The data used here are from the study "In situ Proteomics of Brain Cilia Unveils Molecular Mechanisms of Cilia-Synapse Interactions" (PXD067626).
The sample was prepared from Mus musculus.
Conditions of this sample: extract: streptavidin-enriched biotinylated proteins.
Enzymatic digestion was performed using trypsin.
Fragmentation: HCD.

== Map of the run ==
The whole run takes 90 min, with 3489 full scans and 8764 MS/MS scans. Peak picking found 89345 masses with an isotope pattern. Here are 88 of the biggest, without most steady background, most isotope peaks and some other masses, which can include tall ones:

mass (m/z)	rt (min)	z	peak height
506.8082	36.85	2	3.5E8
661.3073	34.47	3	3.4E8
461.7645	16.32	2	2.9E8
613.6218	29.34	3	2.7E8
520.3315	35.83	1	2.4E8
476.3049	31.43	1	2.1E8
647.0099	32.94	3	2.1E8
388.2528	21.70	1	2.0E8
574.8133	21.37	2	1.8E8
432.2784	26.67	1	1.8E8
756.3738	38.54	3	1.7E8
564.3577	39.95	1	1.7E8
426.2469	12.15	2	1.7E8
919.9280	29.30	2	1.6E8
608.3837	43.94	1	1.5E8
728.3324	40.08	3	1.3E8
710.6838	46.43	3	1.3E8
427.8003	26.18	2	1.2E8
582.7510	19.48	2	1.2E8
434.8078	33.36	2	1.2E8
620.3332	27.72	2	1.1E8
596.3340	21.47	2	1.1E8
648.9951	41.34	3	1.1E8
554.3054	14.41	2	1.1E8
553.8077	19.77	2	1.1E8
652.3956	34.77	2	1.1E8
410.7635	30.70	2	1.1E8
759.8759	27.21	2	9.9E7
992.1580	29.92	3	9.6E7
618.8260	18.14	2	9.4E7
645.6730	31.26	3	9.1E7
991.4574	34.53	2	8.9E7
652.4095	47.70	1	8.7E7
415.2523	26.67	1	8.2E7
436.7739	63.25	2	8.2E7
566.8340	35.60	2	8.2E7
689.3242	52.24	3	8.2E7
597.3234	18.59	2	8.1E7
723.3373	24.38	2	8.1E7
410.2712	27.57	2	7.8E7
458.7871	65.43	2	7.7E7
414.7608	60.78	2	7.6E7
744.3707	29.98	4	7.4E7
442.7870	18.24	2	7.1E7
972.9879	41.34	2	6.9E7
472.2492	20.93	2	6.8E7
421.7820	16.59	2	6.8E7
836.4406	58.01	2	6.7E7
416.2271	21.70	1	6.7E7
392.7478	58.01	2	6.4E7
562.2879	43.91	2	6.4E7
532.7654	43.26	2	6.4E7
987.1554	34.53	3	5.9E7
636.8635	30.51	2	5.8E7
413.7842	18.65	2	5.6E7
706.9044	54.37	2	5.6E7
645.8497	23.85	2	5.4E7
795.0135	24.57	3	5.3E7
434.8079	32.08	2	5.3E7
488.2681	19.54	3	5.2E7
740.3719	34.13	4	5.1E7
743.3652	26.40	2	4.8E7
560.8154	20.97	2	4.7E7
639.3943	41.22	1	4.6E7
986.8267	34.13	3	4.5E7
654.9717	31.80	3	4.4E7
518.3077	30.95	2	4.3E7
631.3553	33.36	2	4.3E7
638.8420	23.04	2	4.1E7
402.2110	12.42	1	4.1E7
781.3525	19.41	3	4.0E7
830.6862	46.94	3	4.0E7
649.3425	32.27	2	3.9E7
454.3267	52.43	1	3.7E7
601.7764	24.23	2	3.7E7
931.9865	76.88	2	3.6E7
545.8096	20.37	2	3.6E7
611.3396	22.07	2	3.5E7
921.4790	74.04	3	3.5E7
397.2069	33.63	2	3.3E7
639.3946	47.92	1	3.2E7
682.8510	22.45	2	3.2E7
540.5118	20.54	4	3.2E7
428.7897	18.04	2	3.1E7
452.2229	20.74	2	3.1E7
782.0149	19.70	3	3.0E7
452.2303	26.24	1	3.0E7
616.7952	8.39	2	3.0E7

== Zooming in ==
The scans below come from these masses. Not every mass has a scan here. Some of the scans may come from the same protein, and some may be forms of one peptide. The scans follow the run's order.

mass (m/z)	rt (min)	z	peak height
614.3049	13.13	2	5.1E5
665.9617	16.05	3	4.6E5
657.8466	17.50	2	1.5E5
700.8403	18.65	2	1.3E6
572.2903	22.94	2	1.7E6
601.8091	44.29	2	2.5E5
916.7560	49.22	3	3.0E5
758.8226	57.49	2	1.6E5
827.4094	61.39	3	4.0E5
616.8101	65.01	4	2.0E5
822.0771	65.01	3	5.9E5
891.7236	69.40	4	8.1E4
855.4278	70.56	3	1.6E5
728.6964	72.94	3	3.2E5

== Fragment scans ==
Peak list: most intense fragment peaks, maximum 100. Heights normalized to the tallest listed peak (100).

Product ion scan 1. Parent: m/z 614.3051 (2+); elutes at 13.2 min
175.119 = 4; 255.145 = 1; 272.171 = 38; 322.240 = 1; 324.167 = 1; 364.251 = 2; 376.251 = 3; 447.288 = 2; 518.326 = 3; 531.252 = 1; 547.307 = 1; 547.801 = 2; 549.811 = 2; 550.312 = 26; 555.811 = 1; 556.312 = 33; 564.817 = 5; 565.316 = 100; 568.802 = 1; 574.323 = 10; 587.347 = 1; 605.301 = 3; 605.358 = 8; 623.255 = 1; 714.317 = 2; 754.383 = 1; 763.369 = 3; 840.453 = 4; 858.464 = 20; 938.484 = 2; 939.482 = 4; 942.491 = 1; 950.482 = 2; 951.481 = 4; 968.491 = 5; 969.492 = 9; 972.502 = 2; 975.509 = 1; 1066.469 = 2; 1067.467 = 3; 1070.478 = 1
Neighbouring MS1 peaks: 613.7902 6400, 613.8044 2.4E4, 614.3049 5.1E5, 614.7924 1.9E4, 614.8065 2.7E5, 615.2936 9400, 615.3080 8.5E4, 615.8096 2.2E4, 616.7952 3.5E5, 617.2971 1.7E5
Assignments: 175.119: y1; 272.171: y2; 623.255: y5; 376.251: b1; 447.288: b2; 518.326: b3; 605.358: b4; 255.145: y2-NH3; 754.383: y8-H3PO4; 587.347: b4-H2O; 858.464: b7-H3PO4; 565.316: p-H3PO4^2; 605.301: p-H2O^2
Leading candidate: [+304.2071]-AAASPSS[+79.9663]PR (probable, 95%)
From: Kinase non-catalytic C-lobe domain-containing protein 1 (Kndc1, Q0KK55)

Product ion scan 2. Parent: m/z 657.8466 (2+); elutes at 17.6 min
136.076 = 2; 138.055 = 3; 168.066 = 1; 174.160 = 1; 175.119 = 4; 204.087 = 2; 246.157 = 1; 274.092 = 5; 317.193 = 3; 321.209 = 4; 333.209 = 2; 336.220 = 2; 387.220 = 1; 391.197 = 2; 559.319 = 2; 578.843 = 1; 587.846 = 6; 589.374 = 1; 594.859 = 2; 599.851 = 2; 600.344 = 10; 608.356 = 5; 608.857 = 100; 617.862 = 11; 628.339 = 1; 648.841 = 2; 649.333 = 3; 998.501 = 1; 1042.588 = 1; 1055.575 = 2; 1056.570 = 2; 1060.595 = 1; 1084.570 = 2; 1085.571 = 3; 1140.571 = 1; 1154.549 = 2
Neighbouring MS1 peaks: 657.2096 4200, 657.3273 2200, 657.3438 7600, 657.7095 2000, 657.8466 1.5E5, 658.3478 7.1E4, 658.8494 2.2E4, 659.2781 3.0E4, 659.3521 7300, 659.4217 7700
Assignments: 175.119: y1; 246.157: y2; 317.193: y3; 559.319: y5; 589.374: b2; 998.501: b5; 1140.571: b7; 628.339: y6-H3PO4; 1042.588: b7-H3PO4; 608.857: p-H3PO4^2; 648.841: p-H2O^2; 649.333: p-NH3^2
Leading candidate: [+304.2071]-QRS[+79.9663]LEAAR (favoured, 70%)
From: Intersectin-1 (Itsn1, Q9Z0R4), if the peptide is right

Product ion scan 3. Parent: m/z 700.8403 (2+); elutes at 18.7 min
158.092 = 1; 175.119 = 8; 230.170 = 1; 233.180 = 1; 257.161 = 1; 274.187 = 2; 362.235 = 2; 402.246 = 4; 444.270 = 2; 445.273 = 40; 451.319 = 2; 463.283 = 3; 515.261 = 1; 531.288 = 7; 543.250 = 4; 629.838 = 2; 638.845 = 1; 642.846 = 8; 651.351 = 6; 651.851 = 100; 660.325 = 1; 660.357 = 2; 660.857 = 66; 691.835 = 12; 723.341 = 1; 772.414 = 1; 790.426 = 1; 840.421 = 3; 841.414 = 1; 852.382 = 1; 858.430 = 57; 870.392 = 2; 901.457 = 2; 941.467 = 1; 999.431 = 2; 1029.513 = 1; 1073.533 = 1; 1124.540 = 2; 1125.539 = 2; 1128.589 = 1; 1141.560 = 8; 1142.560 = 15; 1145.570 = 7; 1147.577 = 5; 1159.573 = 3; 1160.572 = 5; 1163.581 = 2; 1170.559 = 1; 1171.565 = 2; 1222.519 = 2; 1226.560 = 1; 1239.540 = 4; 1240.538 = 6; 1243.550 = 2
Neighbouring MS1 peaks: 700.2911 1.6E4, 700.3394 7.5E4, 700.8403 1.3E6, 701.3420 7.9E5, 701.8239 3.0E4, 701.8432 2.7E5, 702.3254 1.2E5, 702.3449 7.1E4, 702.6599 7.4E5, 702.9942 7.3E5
Assignments: 175.119: y1; 274.187: y2; 402.246: y3; 531.288: y4; 660.325: y5; 858.430: y7; 362.235: b1; 543.250: b2; 870.392: b5; 999.431: b6; 1226.560: b8; 158.092: y1-NH3; 257.161: y2-NH3; 840.421: y7-H2O; 941.467: y8-H3PO4; 445.273: b2-H3PO4; 723.341: b4-H2O; 772.414: b5-H3PO4; 852.382: b5-H2O; 901.457: b6-H3PO4; 1029.513: b7-H3PO4; 1128.589: b8-H3PO4; 651.851: p-H3PO4^2; 691.835: p-H2O^2
Leading candidate: [+304.2071]-GT[+79.9663]PTEEQVR (secure, 99%)
From: RasGAP-activating-like protein 1 (Rasal1, Q9Z268)

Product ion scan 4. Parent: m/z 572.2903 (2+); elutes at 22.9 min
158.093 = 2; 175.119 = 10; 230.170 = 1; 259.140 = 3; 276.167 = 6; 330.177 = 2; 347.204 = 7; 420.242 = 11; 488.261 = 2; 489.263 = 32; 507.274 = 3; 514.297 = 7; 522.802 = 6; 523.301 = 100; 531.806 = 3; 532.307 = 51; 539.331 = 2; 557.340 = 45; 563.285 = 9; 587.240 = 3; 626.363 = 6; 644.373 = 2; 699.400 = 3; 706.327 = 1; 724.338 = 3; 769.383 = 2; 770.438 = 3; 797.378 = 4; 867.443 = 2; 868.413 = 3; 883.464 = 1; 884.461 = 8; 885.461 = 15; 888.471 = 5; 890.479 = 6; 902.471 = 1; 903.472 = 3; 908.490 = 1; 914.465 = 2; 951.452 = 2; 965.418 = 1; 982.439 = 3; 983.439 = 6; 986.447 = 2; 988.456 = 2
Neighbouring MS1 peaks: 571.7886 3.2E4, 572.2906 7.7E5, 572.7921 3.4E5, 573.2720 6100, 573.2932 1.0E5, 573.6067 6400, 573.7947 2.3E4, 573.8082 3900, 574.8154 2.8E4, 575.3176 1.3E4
Assignments: 175.119: y1; 276.167: y2; 347.204: y3; 557.340: y5; 724.338: y6; 420.242: b1; 587.240: b2; 797.378: b4; 868.413: b5; 158.093: y1-NH3; 259.140: y2-NH3; 330.177: y3-NH3; 539.331: y5-H2O; 626.363: y6-H3PO4; 706.327: y6-H2O; 489.263: b2-H3PO4; 699.400: b4-H3PO4; 770.438: b5-H3PO4; 951.452: b6-H2O; 769.383: a4; 523.301: p-H3PO4^2; 563.285: p-H2O^2
Leading candidate: [+304.2071]-DS[+79.9663]PLATR (secure, 99%)
From: Ubiquitin conjugation factor E4 B (Ube4b, Q9ES00)

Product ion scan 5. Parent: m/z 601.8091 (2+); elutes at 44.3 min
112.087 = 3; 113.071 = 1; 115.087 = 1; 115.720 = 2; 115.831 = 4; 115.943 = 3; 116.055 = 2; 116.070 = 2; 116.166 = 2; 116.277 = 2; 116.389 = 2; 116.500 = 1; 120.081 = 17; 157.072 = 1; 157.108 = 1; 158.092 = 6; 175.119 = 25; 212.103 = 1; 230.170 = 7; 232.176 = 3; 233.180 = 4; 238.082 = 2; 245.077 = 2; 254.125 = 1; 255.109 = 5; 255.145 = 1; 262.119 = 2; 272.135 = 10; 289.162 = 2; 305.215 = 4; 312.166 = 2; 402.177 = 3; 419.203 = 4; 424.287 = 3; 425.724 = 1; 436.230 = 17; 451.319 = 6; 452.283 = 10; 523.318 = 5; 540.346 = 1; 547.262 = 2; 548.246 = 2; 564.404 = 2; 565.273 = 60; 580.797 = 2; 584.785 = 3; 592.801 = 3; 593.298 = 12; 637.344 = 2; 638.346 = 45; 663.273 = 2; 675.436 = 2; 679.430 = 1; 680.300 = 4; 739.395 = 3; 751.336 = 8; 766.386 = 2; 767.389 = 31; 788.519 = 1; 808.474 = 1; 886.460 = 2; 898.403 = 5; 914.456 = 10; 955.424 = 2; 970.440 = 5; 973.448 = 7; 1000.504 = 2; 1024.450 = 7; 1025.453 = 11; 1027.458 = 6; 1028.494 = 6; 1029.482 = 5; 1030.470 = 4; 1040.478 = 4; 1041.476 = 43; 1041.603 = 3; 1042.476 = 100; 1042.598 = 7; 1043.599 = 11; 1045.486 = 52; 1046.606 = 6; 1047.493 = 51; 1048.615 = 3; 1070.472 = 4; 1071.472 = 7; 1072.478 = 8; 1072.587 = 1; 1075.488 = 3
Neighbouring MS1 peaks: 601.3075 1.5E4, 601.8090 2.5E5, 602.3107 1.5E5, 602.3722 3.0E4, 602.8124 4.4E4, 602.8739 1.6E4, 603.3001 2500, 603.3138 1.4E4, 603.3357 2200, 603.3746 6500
Assignments: 175.119: y1; 289.162: y2; 436.230: y3; 565.273: y4; 680.300: y5; 751.336: y6; 452.283: b1; 523.318: b2; 638.346: b3; 767.389: b4; 914.456: b5; 1028.494: b6; 157.108: y1-H2O; 158.092: y1-NH3; 272.135: y2-NH3; 419.203: y3-NH3; 547.262: y4-H2O; 548.246: y4-NH3; 663.273: y5-NH3; 424.287: a1; 739.395: a4; 886.460: a5; 1000.504: a6; 592.801: p-H2O^2; 593.298: p-NH3^2; 112.087: imm R-NH3; 120.081: imm F; 305.215: intact tag
Leading candidate: [+304.2071]-FADEFNR (secure, 99%)
From: Serine hydrolase BPHL (Bphl, Q8R164)

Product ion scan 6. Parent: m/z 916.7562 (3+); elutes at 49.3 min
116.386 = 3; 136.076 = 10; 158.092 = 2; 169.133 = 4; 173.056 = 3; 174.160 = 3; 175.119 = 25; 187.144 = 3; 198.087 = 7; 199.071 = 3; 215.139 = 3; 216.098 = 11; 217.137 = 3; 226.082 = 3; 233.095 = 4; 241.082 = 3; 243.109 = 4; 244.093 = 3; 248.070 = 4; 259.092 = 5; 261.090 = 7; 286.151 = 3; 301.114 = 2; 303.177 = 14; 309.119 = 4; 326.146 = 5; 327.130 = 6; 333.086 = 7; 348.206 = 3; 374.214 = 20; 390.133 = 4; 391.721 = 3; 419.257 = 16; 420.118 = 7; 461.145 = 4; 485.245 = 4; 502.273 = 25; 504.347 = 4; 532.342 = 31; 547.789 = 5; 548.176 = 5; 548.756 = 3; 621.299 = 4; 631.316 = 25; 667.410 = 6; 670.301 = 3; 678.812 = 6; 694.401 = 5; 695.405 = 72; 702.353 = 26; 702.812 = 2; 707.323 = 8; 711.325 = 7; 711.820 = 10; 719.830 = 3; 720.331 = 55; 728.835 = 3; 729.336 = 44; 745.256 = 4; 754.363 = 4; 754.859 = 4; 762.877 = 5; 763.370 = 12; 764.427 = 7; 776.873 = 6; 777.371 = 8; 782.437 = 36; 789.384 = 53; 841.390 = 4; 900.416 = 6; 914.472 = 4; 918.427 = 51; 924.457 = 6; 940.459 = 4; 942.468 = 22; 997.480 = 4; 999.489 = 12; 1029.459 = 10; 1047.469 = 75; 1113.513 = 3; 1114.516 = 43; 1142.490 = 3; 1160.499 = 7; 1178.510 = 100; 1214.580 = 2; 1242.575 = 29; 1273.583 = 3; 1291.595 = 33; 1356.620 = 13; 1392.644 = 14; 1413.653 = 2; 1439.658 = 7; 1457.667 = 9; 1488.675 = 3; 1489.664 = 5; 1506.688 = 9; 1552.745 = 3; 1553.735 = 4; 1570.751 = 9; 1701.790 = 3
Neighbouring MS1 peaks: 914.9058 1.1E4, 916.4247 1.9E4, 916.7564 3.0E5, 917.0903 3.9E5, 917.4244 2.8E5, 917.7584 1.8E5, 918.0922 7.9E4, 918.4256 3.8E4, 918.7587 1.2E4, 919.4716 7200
Assignments: 175.119: y1; 303.177: y2; 374.214: y3; 502.273: y4; 631.316: y5; 702.353: y6; 789.384: y7; 918.427: y8; 1047.469: y9; 1178.510: y10; 1291.595: y11; 1392.644: y12; 1506.688: y13; 419.257: b1; 532.342: b2; 695.405: b3; 782.437: b4; 942.468: b5; 999.489: b6; 1114.516: b7; 1242.575: b8; 1356.620: b9; 1457.667: b10; 1570.751: b11; 1701.790: b12; 158.092: y1-NH3; 286.151: y2-NH3; 485.245: y4-NH3; 900.416: y8-H2O; 1029.459: y9-H2O; 1160.499: y10-H2O; 1273.583: y11-H2O; 1488.675: y13-H2O; 1489.664: y13-NH3; 764.427: b4-H2O; 924.457: b5-H2O; 1439.658: b10-H2O; 1552.745: b11-H2O; 1553.735: b11-NH3; 504.347: a2; 667.410: a3; 914.472: a5; 1214.580: a8; 173.056: internal GD; 187.144: internal TL-CO; 198.087: internal NT-H2O; 215.139: internal TL; 216.098: internal NT; 233.095: internal ME-CO; 241.082: internal EE-H2O; 243.109: internal QN; 244.093: internal DQ; 248.070: internal SC[+57.0215]; 259.092: internal EE; 261.090: internal ME; 301.114: internal GDQ; 333.086: internal C[+57.0215]GD; 390.133: internal MEE; 420.118: internal SC[+57.0215]GD; 461.145: internal C[+57.0215]GDQ; 136.076: imm Y
Leading candidate: [+304.2071]-NLYSC[+57.0215]GDQNTLMEESAEQAQR (secure, 99%)
From: Dynamin-1 (Dnm1, P39053)

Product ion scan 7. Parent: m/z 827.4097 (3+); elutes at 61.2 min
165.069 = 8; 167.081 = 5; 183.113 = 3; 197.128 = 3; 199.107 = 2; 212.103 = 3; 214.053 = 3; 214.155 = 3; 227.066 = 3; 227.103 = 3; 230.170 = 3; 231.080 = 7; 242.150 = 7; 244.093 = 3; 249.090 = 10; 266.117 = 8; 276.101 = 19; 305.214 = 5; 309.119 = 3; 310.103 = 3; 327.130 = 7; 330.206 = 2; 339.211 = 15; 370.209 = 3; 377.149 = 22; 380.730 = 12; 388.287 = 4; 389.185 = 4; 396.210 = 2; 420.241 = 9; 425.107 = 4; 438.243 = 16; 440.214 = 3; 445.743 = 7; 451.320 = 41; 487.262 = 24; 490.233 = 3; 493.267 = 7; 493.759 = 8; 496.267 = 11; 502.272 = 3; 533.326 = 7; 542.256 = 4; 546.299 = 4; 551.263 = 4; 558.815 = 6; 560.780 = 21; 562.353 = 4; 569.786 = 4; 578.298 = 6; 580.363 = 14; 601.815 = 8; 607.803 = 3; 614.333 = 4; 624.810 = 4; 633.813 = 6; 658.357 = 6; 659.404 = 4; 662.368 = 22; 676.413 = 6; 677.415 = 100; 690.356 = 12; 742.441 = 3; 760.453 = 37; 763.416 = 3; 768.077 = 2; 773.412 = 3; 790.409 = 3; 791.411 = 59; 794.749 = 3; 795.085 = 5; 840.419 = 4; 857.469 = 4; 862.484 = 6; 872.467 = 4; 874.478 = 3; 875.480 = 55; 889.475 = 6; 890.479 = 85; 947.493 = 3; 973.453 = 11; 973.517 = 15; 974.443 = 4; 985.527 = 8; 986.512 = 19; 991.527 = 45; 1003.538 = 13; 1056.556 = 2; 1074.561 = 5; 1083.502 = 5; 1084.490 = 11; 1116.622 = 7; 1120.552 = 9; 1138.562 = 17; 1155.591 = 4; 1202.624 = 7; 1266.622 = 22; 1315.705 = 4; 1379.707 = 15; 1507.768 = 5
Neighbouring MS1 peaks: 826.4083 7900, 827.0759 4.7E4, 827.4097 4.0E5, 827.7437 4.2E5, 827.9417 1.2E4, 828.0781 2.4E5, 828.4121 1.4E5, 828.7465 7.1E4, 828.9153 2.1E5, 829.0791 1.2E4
Assignments: 451.320: y1; 580.363: y2; 677.415: y3; 339.211: y3^2; 973.453: y5; 551.263: y6^2; 607.803: y7^2; 974.443: y13^2; 420.241: b1; 533.326: b2; 662.368: b3; 791.411: b4; 890.479: b5; 991.527: b6; 1138.562: b7; 1266.622: b8; 1379.707: b9; 1507.768: b10; 562.353: y2-H2O; 659.404: y3-H2O; 330.206: y3-H2O^2; 760.453: y4-H3PO4; 840.419: y4-H2O; 380.730: y4-H3PO4^2; 875.480: y5-H3PO4; 438.243: y5-H3PO4^2; 1003.538: y6-H3PO4; 1083.502: y6-H2O; 1084.490: y6-NH3; 502.272: y6-H3PO4^2; 542.256: y6-H2O^2; 1116.622: y7-H3PO4; 558.815: y7-H3PO4^2; 872.467: b5-H2O; 973.517: b6-H2O; 1074.561: b7-CH4SO; 1120.552: b7-H2O; 1202.624: b8-CH4SO; 1315.705: b9-CH4SO; 763.416: a4; 862.484: a5; 794.749: p-H3PO4^3; 199.107: internal PE-CO; 214.155: internal QL-CO; 227.103: internal PE; 231.080: internal TM[+15.9949]-H2O; 242.150: internal QL; 244.093: internal QD; 249.090: internal TM[+15.9949]; 276.101: internal M[+15.9949]Q; 370.209: internal QLQ; 377.149: internal TM[+15.9949]Q; 389.185: internal M[+15.9949]QL; 425.107: internal QDT[+79.9663]; 490.233: internal TM[+15.9949]QL; 305.214: intact tag; 795.085: p-H3PO4^3 13C
Leading candidate: [+304.2071]-DLEEVTM[+15.9949]QLQDT[+79.9663]PEK[+304.2071] (secure, 99%)
From: Gamma-aminobutyric acid type B receptor subunit 2 (Gabbr2, Q80T41)

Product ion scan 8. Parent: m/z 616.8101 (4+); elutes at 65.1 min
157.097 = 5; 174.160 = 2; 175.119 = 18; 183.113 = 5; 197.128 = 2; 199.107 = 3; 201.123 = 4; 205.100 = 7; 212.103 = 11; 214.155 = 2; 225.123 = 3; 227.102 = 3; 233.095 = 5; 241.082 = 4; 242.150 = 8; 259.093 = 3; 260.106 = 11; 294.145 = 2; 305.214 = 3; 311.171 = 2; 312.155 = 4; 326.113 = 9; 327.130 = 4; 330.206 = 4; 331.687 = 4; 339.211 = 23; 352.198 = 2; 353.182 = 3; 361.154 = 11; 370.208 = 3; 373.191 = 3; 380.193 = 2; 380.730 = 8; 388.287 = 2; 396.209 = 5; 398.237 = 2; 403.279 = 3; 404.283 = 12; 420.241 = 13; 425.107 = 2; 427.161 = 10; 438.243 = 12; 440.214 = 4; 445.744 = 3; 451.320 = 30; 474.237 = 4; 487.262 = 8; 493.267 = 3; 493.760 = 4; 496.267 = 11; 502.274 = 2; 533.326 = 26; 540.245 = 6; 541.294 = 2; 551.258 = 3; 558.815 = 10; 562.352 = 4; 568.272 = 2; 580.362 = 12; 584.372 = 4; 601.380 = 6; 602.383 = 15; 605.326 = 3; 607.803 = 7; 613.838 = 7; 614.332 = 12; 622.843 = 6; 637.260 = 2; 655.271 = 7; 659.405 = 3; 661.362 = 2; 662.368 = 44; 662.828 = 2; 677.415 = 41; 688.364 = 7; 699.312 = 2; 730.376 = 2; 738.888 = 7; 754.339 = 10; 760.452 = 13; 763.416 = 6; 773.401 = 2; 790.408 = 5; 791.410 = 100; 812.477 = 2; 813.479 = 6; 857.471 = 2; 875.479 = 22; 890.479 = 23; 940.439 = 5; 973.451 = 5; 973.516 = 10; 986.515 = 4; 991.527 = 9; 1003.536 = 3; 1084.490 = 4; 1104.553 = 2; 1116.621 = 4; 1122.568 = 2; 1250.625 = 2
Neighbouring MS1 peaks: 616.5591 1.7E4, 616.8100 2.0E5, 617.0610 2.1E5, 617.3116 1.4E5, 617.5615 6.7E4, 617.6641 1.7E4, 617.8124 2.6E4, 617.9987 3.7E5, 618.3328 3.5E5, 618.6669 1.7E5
Against scan 7, the neutral mass is about 16.00 Da lighter. Recurring here: that scan's b6, y1, y2, y3, y3^2, y5, y6^2 and y7^2. Shifted by that mass: that scan's b7 to 1122.568, b8 to 1250.625.
Assignments: 451.320: y1; 580.362: y2; 677.415: y3; 339.211: y3^2; 973.451: y5; 551.258: y6^2; 607.803: y7^2; 420.241: b1; 533.326: b2; 662.368: b3; 791.410: b4; 890.479: b5; 991.527: b6; 1122.568: b7; 1250.625: b8; 562.352: y2-H2O; 659.405: y3-H2O; 330.206: y3-H2O^2; 760.452: y4-H3PO4; 380.730: y4-H3PO4^2; 875.479: y5-H3PO4; 438.243: y5-H3PO4^2; 1003.536: y6-H3PO4; 1084.490: y6-NH3; 502.274: y6-H3PO4^2; 1116.621: y7-H3PO4; 558.815: y7-H3PO4^2; 622.843: y8-H3PO4^2; 662.828: y8-H2O^2; 688.364: y9-H3PO4^2; 738.888: y10-H3PO4^2; 773.401: b4-H2O; 973.516: b6-H2O; 1104.553: b7-H2O; 763.416: a4; 183.113: internal VT-H2O; 199.107: internal PE-CO; 201.123: internal VT; 205.100: internal TM-CO; 214.155: internal QL-CO; 227.102: internal PE; 233.095: internal TM; 241.082: internal EE-H2O; 242.150: internal QL; 259.093: internal EE; 260.106: internal MQ; 361.154: internal TMQ; 370.208: internal QLQ; 373.191: internal MQL; 425.107: internal QDT[+79.9663]; 474.237: internal TMQL; 305.214: intact tag
Leading candidate: [+304.2071]-DLEEVTMQLQDT[+79.9663]PEK[+304.2071] (secure, 99%)
From: Gamma-aminobutyric acid type B receptor subunit 2 (Gabbr2, Q80T41)

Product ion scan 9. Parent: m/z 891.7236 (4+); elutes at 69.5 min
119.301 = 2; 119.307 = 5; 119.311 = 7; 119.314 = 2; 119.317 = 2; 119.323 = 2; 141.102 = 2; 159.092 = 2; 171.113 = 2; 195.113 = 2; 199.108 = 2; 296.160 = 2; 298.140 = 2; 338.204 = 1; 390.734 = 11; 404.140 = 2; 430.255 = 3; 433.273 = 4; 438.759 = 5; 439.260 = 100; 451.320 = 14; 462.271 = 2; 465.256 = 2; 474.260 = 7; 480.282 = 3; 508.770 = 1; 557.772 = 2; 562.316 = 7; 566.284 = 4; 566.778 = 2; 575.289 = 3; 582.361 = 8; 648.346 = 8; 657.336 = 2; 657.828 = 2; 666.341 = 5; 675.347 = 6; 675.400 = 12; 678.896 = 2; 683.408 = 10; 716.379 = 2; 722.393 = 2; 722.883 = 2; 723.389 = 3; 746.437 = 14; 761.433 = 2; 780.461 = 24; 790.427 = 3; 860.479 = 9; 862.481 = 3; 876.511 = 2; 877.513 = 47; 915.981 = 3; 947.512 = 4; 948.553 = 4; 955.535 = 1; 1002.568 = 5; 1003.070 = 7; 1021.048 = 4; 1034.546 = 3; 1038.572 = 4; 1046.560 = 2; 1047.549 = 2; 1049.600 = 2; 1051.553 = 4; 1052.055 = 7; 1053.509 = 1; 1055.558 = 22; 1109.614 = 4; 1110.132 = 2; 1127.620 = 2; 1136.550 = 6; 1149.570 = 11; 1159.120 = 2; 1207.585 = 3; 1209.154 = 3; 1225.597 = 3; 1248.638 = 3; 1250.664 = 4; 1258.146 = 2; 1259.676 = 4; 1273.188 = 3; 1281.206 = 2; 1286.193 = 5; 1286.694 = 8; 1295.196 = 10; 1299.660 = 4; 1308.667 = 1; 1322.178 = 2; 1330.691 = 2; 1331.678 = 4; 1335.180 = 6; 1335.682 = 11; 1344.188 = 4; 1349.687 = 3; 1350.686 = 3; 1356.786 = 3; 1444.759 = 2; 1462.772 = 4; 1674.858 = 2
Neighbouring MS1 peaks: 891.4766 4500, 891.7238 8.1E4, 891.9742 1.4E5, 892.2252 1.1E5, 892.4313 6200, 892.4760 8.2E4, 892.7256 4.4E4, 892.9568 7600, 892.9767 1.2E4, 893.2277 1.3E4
Assignments: 451.320: y1; 582.361: y2; 683.408: y3; 780.461: y4; 390.734: y4^2; 877.513: y5; 439.260: y5^2; 948.553: y6; 1049.600: y7; 1356.786: y10; 678.896: y10^2; 1051.553: y16^2; 433.273: b1; 562.316: b2; 675.400: b3; 746.437: b4; 860.479: b5; 947.512: b6; 1034.546: b7; 1149.570: b8; 1248.638: b9; 1349.687: b10; 1462.772: b11; 1674.858: b13; 915.981: b14^2; 1021.048: b16^2; 1258.146: b20^2; 1308.667: b21^2; 1344.188: b22^2; 430.255: y5-H2O^2; 1002.568: y16-H3PO4^2; 1331.678: b10-H2O; 1444.759: b11-H2O; 1055.558: b17-H3PO4^2; 1209.154: b20-H3PO4^2; 1259.676: b21-H3PO4^2; 1299.660: b21-H2O^2; 1295.196: b22-H3PO4^2; 1335.180: b22-H2O^2; 1335.682: b22-NH3^2; 171.113: internal PT-CO; 195.113: internal PP; 199.108: internal PT; 296.160: internal PPT; 404.140: internal NSSD; 480.282: internal PPLTA; 1003.070: y16-H3PO4^2 13C; 1052.055: y16^2 13C; 1350.686: b10 13C
Leading candidate: [+304.2071]-QELANSSDVTLPDRPLS[+79.9663]PPLTAPPTMK[+304.2071] (secure, 98%)
From: Rap1 GTPase-activating protein 2 (Rap1gap2, Q5SVL6)

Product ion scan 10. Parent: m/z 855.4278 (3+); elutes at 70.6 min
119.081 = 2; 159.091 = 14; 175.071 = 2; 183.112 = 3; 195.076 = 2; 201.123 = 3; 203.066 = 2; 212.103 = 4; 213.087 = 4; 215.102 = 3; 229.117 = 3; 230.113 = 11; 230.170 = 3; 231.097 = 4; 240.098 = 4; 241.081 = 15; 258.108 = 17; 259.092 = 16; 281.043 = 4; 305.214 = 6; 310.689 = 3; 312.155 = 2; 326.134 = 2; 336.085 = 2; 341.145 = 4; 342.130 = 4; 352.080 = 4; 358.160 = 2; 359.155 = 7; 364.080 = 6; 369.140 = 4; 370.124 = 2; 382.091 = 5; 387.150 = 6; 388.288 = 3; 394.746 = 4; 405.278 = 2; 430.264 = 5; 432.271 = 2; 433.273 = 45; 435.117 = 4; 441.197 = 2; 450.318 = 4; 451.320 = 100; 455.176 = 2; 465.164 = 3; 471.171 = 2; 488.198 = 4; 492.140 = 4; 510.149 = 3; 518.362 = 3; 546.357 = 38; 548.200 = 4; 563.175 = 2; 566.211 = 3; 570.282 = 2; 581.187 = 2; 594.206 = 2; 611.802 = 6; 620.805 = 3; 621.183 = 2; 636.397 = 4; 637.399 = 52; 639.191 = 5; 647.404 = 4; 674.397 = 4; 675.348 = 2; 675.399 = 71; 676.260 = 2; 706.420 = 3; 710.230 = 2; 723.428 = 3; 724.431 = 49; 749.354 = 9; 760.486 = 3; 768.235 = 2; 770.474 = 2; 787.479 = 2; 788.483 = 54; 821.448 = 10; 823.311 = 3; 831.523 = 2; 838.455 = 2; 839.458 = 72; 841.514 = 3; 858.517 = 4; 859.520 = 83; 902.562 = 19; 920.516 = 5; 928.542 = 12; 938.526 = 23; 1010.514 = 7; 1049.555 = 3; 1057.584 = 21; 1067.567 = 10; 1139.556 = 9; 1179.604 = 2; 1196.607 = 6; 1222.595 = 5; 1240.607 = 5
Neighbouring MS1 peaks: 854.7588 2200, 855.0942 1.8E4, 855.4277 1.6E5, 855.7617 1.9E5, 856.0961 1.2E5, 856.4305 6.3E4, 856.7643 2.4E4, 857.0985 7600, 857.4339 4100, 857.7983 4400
Assignments: 451.320: y1; 637.399: y2; 724.431: y3; 839.458: y4; 938.526: y5; 1067.567: y6; 1196.607: y7; 433.273: b1; 546.357: b2; 675.399: b3; 788.483: b4; 859.520: b5; 1010.514: b6; 1139.556: b7; 1240.607: b8; 310.689: y2-NH3^2; 706.420: y3-H2O; 821.448: y4-H2O; 920.516: y5-H2O; 1049.555: y6-H2O; 770.474: b4-H2O; 841.514: b5-H2O; 1222.595: b8-H2O; 405.278: a1; 518.362: a2; 647.404: a3; 760.486: a4; 831.523: a5; 175.071: internal DS-CO; 201.123: internal EV-CO; 203.066: internal DS; 212.103: internal TQ-H2O; 213.087: internal ET-H2O; 215.102: internal VD; 229.117: internal EV; 230.113: internal TQ; 231.097: internal ET; 240.098: internal QE-H2O; 241.081: internal EE-H2O; 258.108: internal QE; 259.092: internal EE; 281.043: internal C[+47.9847]E; 341.145: internal ETQ-H2O; 352.080: internal AC[+47.9847]E; 358.160: internal EEV; 359.155: internal ETQ; 364.080: internal C[+47.9847]ET-H2O; 369.140: internal QEE-H2O; 382.091: internal C[+47.9847]ET; 387.150: internal QEE; 465.164: internal ELAC[+47.9847]; 488.198: internal ETQE; 510.149: internal C[+47.9847]ETQ; 159.091: imm W; 305.214: intact tag
Leading candidate: [+304.2071]-QLELAC[+47.9847]ETQEEVDSWK[+304.2071] (probable, 90%)
From: Dynamin-1 (Dnm1, P39053)

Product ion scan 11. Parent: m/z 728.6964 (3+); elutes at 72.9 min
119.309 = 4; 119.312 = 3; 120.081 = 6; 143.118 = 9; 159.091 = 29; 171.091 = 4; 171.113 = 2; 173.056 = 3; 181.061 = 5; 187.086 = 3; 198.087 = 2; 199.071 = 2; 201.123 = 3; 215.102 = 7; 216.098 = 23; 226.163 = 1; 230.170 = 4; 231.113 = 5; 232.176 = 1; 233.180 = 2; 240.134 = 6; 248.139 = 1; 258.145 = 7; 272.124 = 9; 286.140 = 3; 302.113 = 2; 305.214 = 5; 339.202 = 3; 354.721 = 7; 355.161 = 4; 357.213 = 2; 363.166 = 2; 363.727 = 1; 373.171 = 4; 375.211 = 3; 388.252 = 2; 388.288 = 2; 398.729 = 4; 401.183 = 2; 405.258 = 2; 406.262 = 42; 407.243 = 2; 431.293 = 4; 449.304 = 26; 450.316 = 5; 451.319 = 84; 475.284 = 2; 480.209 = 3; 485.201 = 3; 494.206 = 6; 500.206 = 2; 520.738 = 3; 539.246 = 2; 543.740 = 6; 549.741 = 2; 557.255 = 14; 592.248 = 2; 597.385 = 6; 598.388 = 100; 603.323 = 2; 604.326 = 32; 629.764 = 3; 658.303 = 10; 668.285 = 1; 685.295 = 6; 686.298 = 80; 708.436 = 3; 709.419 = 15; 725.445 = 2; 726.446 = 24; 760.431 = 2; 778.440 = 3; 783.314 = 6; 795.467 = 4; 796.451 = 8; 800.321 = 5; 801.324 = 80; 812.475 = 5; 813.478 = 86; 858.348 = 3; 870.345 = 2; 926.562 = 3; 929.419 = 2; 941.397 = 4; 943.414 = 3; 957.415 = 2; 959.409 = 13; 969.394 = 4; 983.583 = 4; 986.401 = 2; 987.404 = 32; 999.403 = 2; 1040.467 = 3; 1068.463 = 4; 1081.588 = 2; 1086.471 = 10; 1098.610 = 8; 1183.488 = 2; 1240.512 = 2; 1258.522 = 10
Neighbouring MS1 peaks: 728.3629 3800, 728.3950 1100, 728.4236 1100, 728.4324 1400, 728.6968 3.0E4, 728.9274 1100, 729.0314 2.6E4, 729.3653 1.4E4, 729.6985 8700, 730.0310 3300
Assignments: 451.319: y1; 226.163: y1^2; 598.388: y2; 726.446: y3; 363.727: y3^2; 813.478: y4; 407.243: y4^2; 926.562: y5; 983.583: y6; 1098.610: y7; 406.262: b1; 557.255: b2; 686.298: b3; 801.324: b4; 987.404: b5; 1086.471: b6; 1258.522: b8; 708.436: y3-H2O; 709.419: y3-NH3; 795.467: y4-H2O; 796.451: y4-NH3; 398.729: y4-NH3^2; 1081.588: y7-NH3; 539.246: b2-H2O; 668.285: b3-H2O; 783.314: b4-H2O; 969.394: b5-H2O; 1068.463: b6-H2O; 1183.488: b7-H2O; 1240.512: b8-H2O; 658.303: a3; 959.409: a5; 143.118: internal GI-CO; 171.113: internal GI; 173.056: internal DG; 198.087: internal SQ-H2O; 201.123: internal IS; 215.102: internal VD; 216.098: internal SQ; 240.134: internal GIS-H2O; 258.145: internal GIS; 272.124: internal VDG; 286.140: internal DGI; 302.113: internal DW; 363.166: internal SQF; 373.171: internal DGIS; 401.183: internal DWV; 120.081: imm F; 159.091: imm W; 305.214: intact tag
Leading candidate: [+304.2071]-TC[+47.9847]EDWVDGISQFK[+304.2071] (probable, 90%)
From: Serine hydrolase BPHL (Bphl, Q8R164)

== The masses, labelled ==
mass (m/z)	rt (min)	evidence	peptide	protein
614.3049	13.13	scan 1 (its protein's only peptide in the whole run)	[+304.2071]-AAASPSS[+79.9663]PR	Kndc1 (rests on one peptide)
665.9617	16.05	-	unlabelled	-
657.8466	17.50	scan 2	[+304.2071]-QRS[+79.9663]LEAAR (uncertain)	Itsn1, if the peptide is right
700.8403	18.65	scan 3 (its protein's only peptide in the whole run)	[+304.2071]-GT[+79.9663]PTEEQVR	Rasal1 (rests on one peptide)
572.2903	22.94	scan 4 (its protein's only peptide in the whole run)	[+304.2071]-DS[+79.9663]PLATR	Ube4b (rests on one peptide)
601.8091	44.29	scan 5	[+304.2071]-FADEFNR	Bphl
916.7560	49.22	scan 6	[+304.2071]-NLYSC[+57.0215]GDQNTLMEESAEQAQR	Dnm1
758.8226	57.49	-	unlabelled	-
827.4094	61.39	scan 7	[+304.2071]-DLEEVTM[+15.9949]QLQDT[+79.9663]PEK[+304.2071]	Gabbr2
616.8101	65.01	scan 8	[+304.2071]-DLEEVTMQLQDT[+79.9663]PEK[+304.2071]	Gabbr2
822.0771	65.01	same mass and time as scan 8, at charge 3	[+304.2071]-DLEEVTMQLQDT[+79.9663]PEK[+304.2071]	Gabbr2
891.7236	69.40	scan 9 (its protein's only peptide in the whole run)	[+304.2071]-QELANSSDVTLPDRPLS[+79.9663]PPLTAPPTMK[+304.2071]	Rap1gap2 (rests on one peptide)
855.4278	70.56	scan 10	[+304.2071]-QLELAC[+47.9847]ETQEEVDSWK[+304.2071]	Dnm1
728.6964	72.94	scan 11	[+304.2071]-TC[+47.9847]EDWVDGISQFK[+304.2071]	Bphl

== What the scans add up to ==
- Scans 5 and 11: 2 peptides of Serine hydrolase BPHL (Bphl, Q8R164). These scans cover residues 205-217 and 278-284 of its 291 residues.
- Scans 6 and 10: 2 peptides of Dynamin-1 (Dnm1, P39053). These scans cover residues 602-617 and 704-724 of its 867 residues.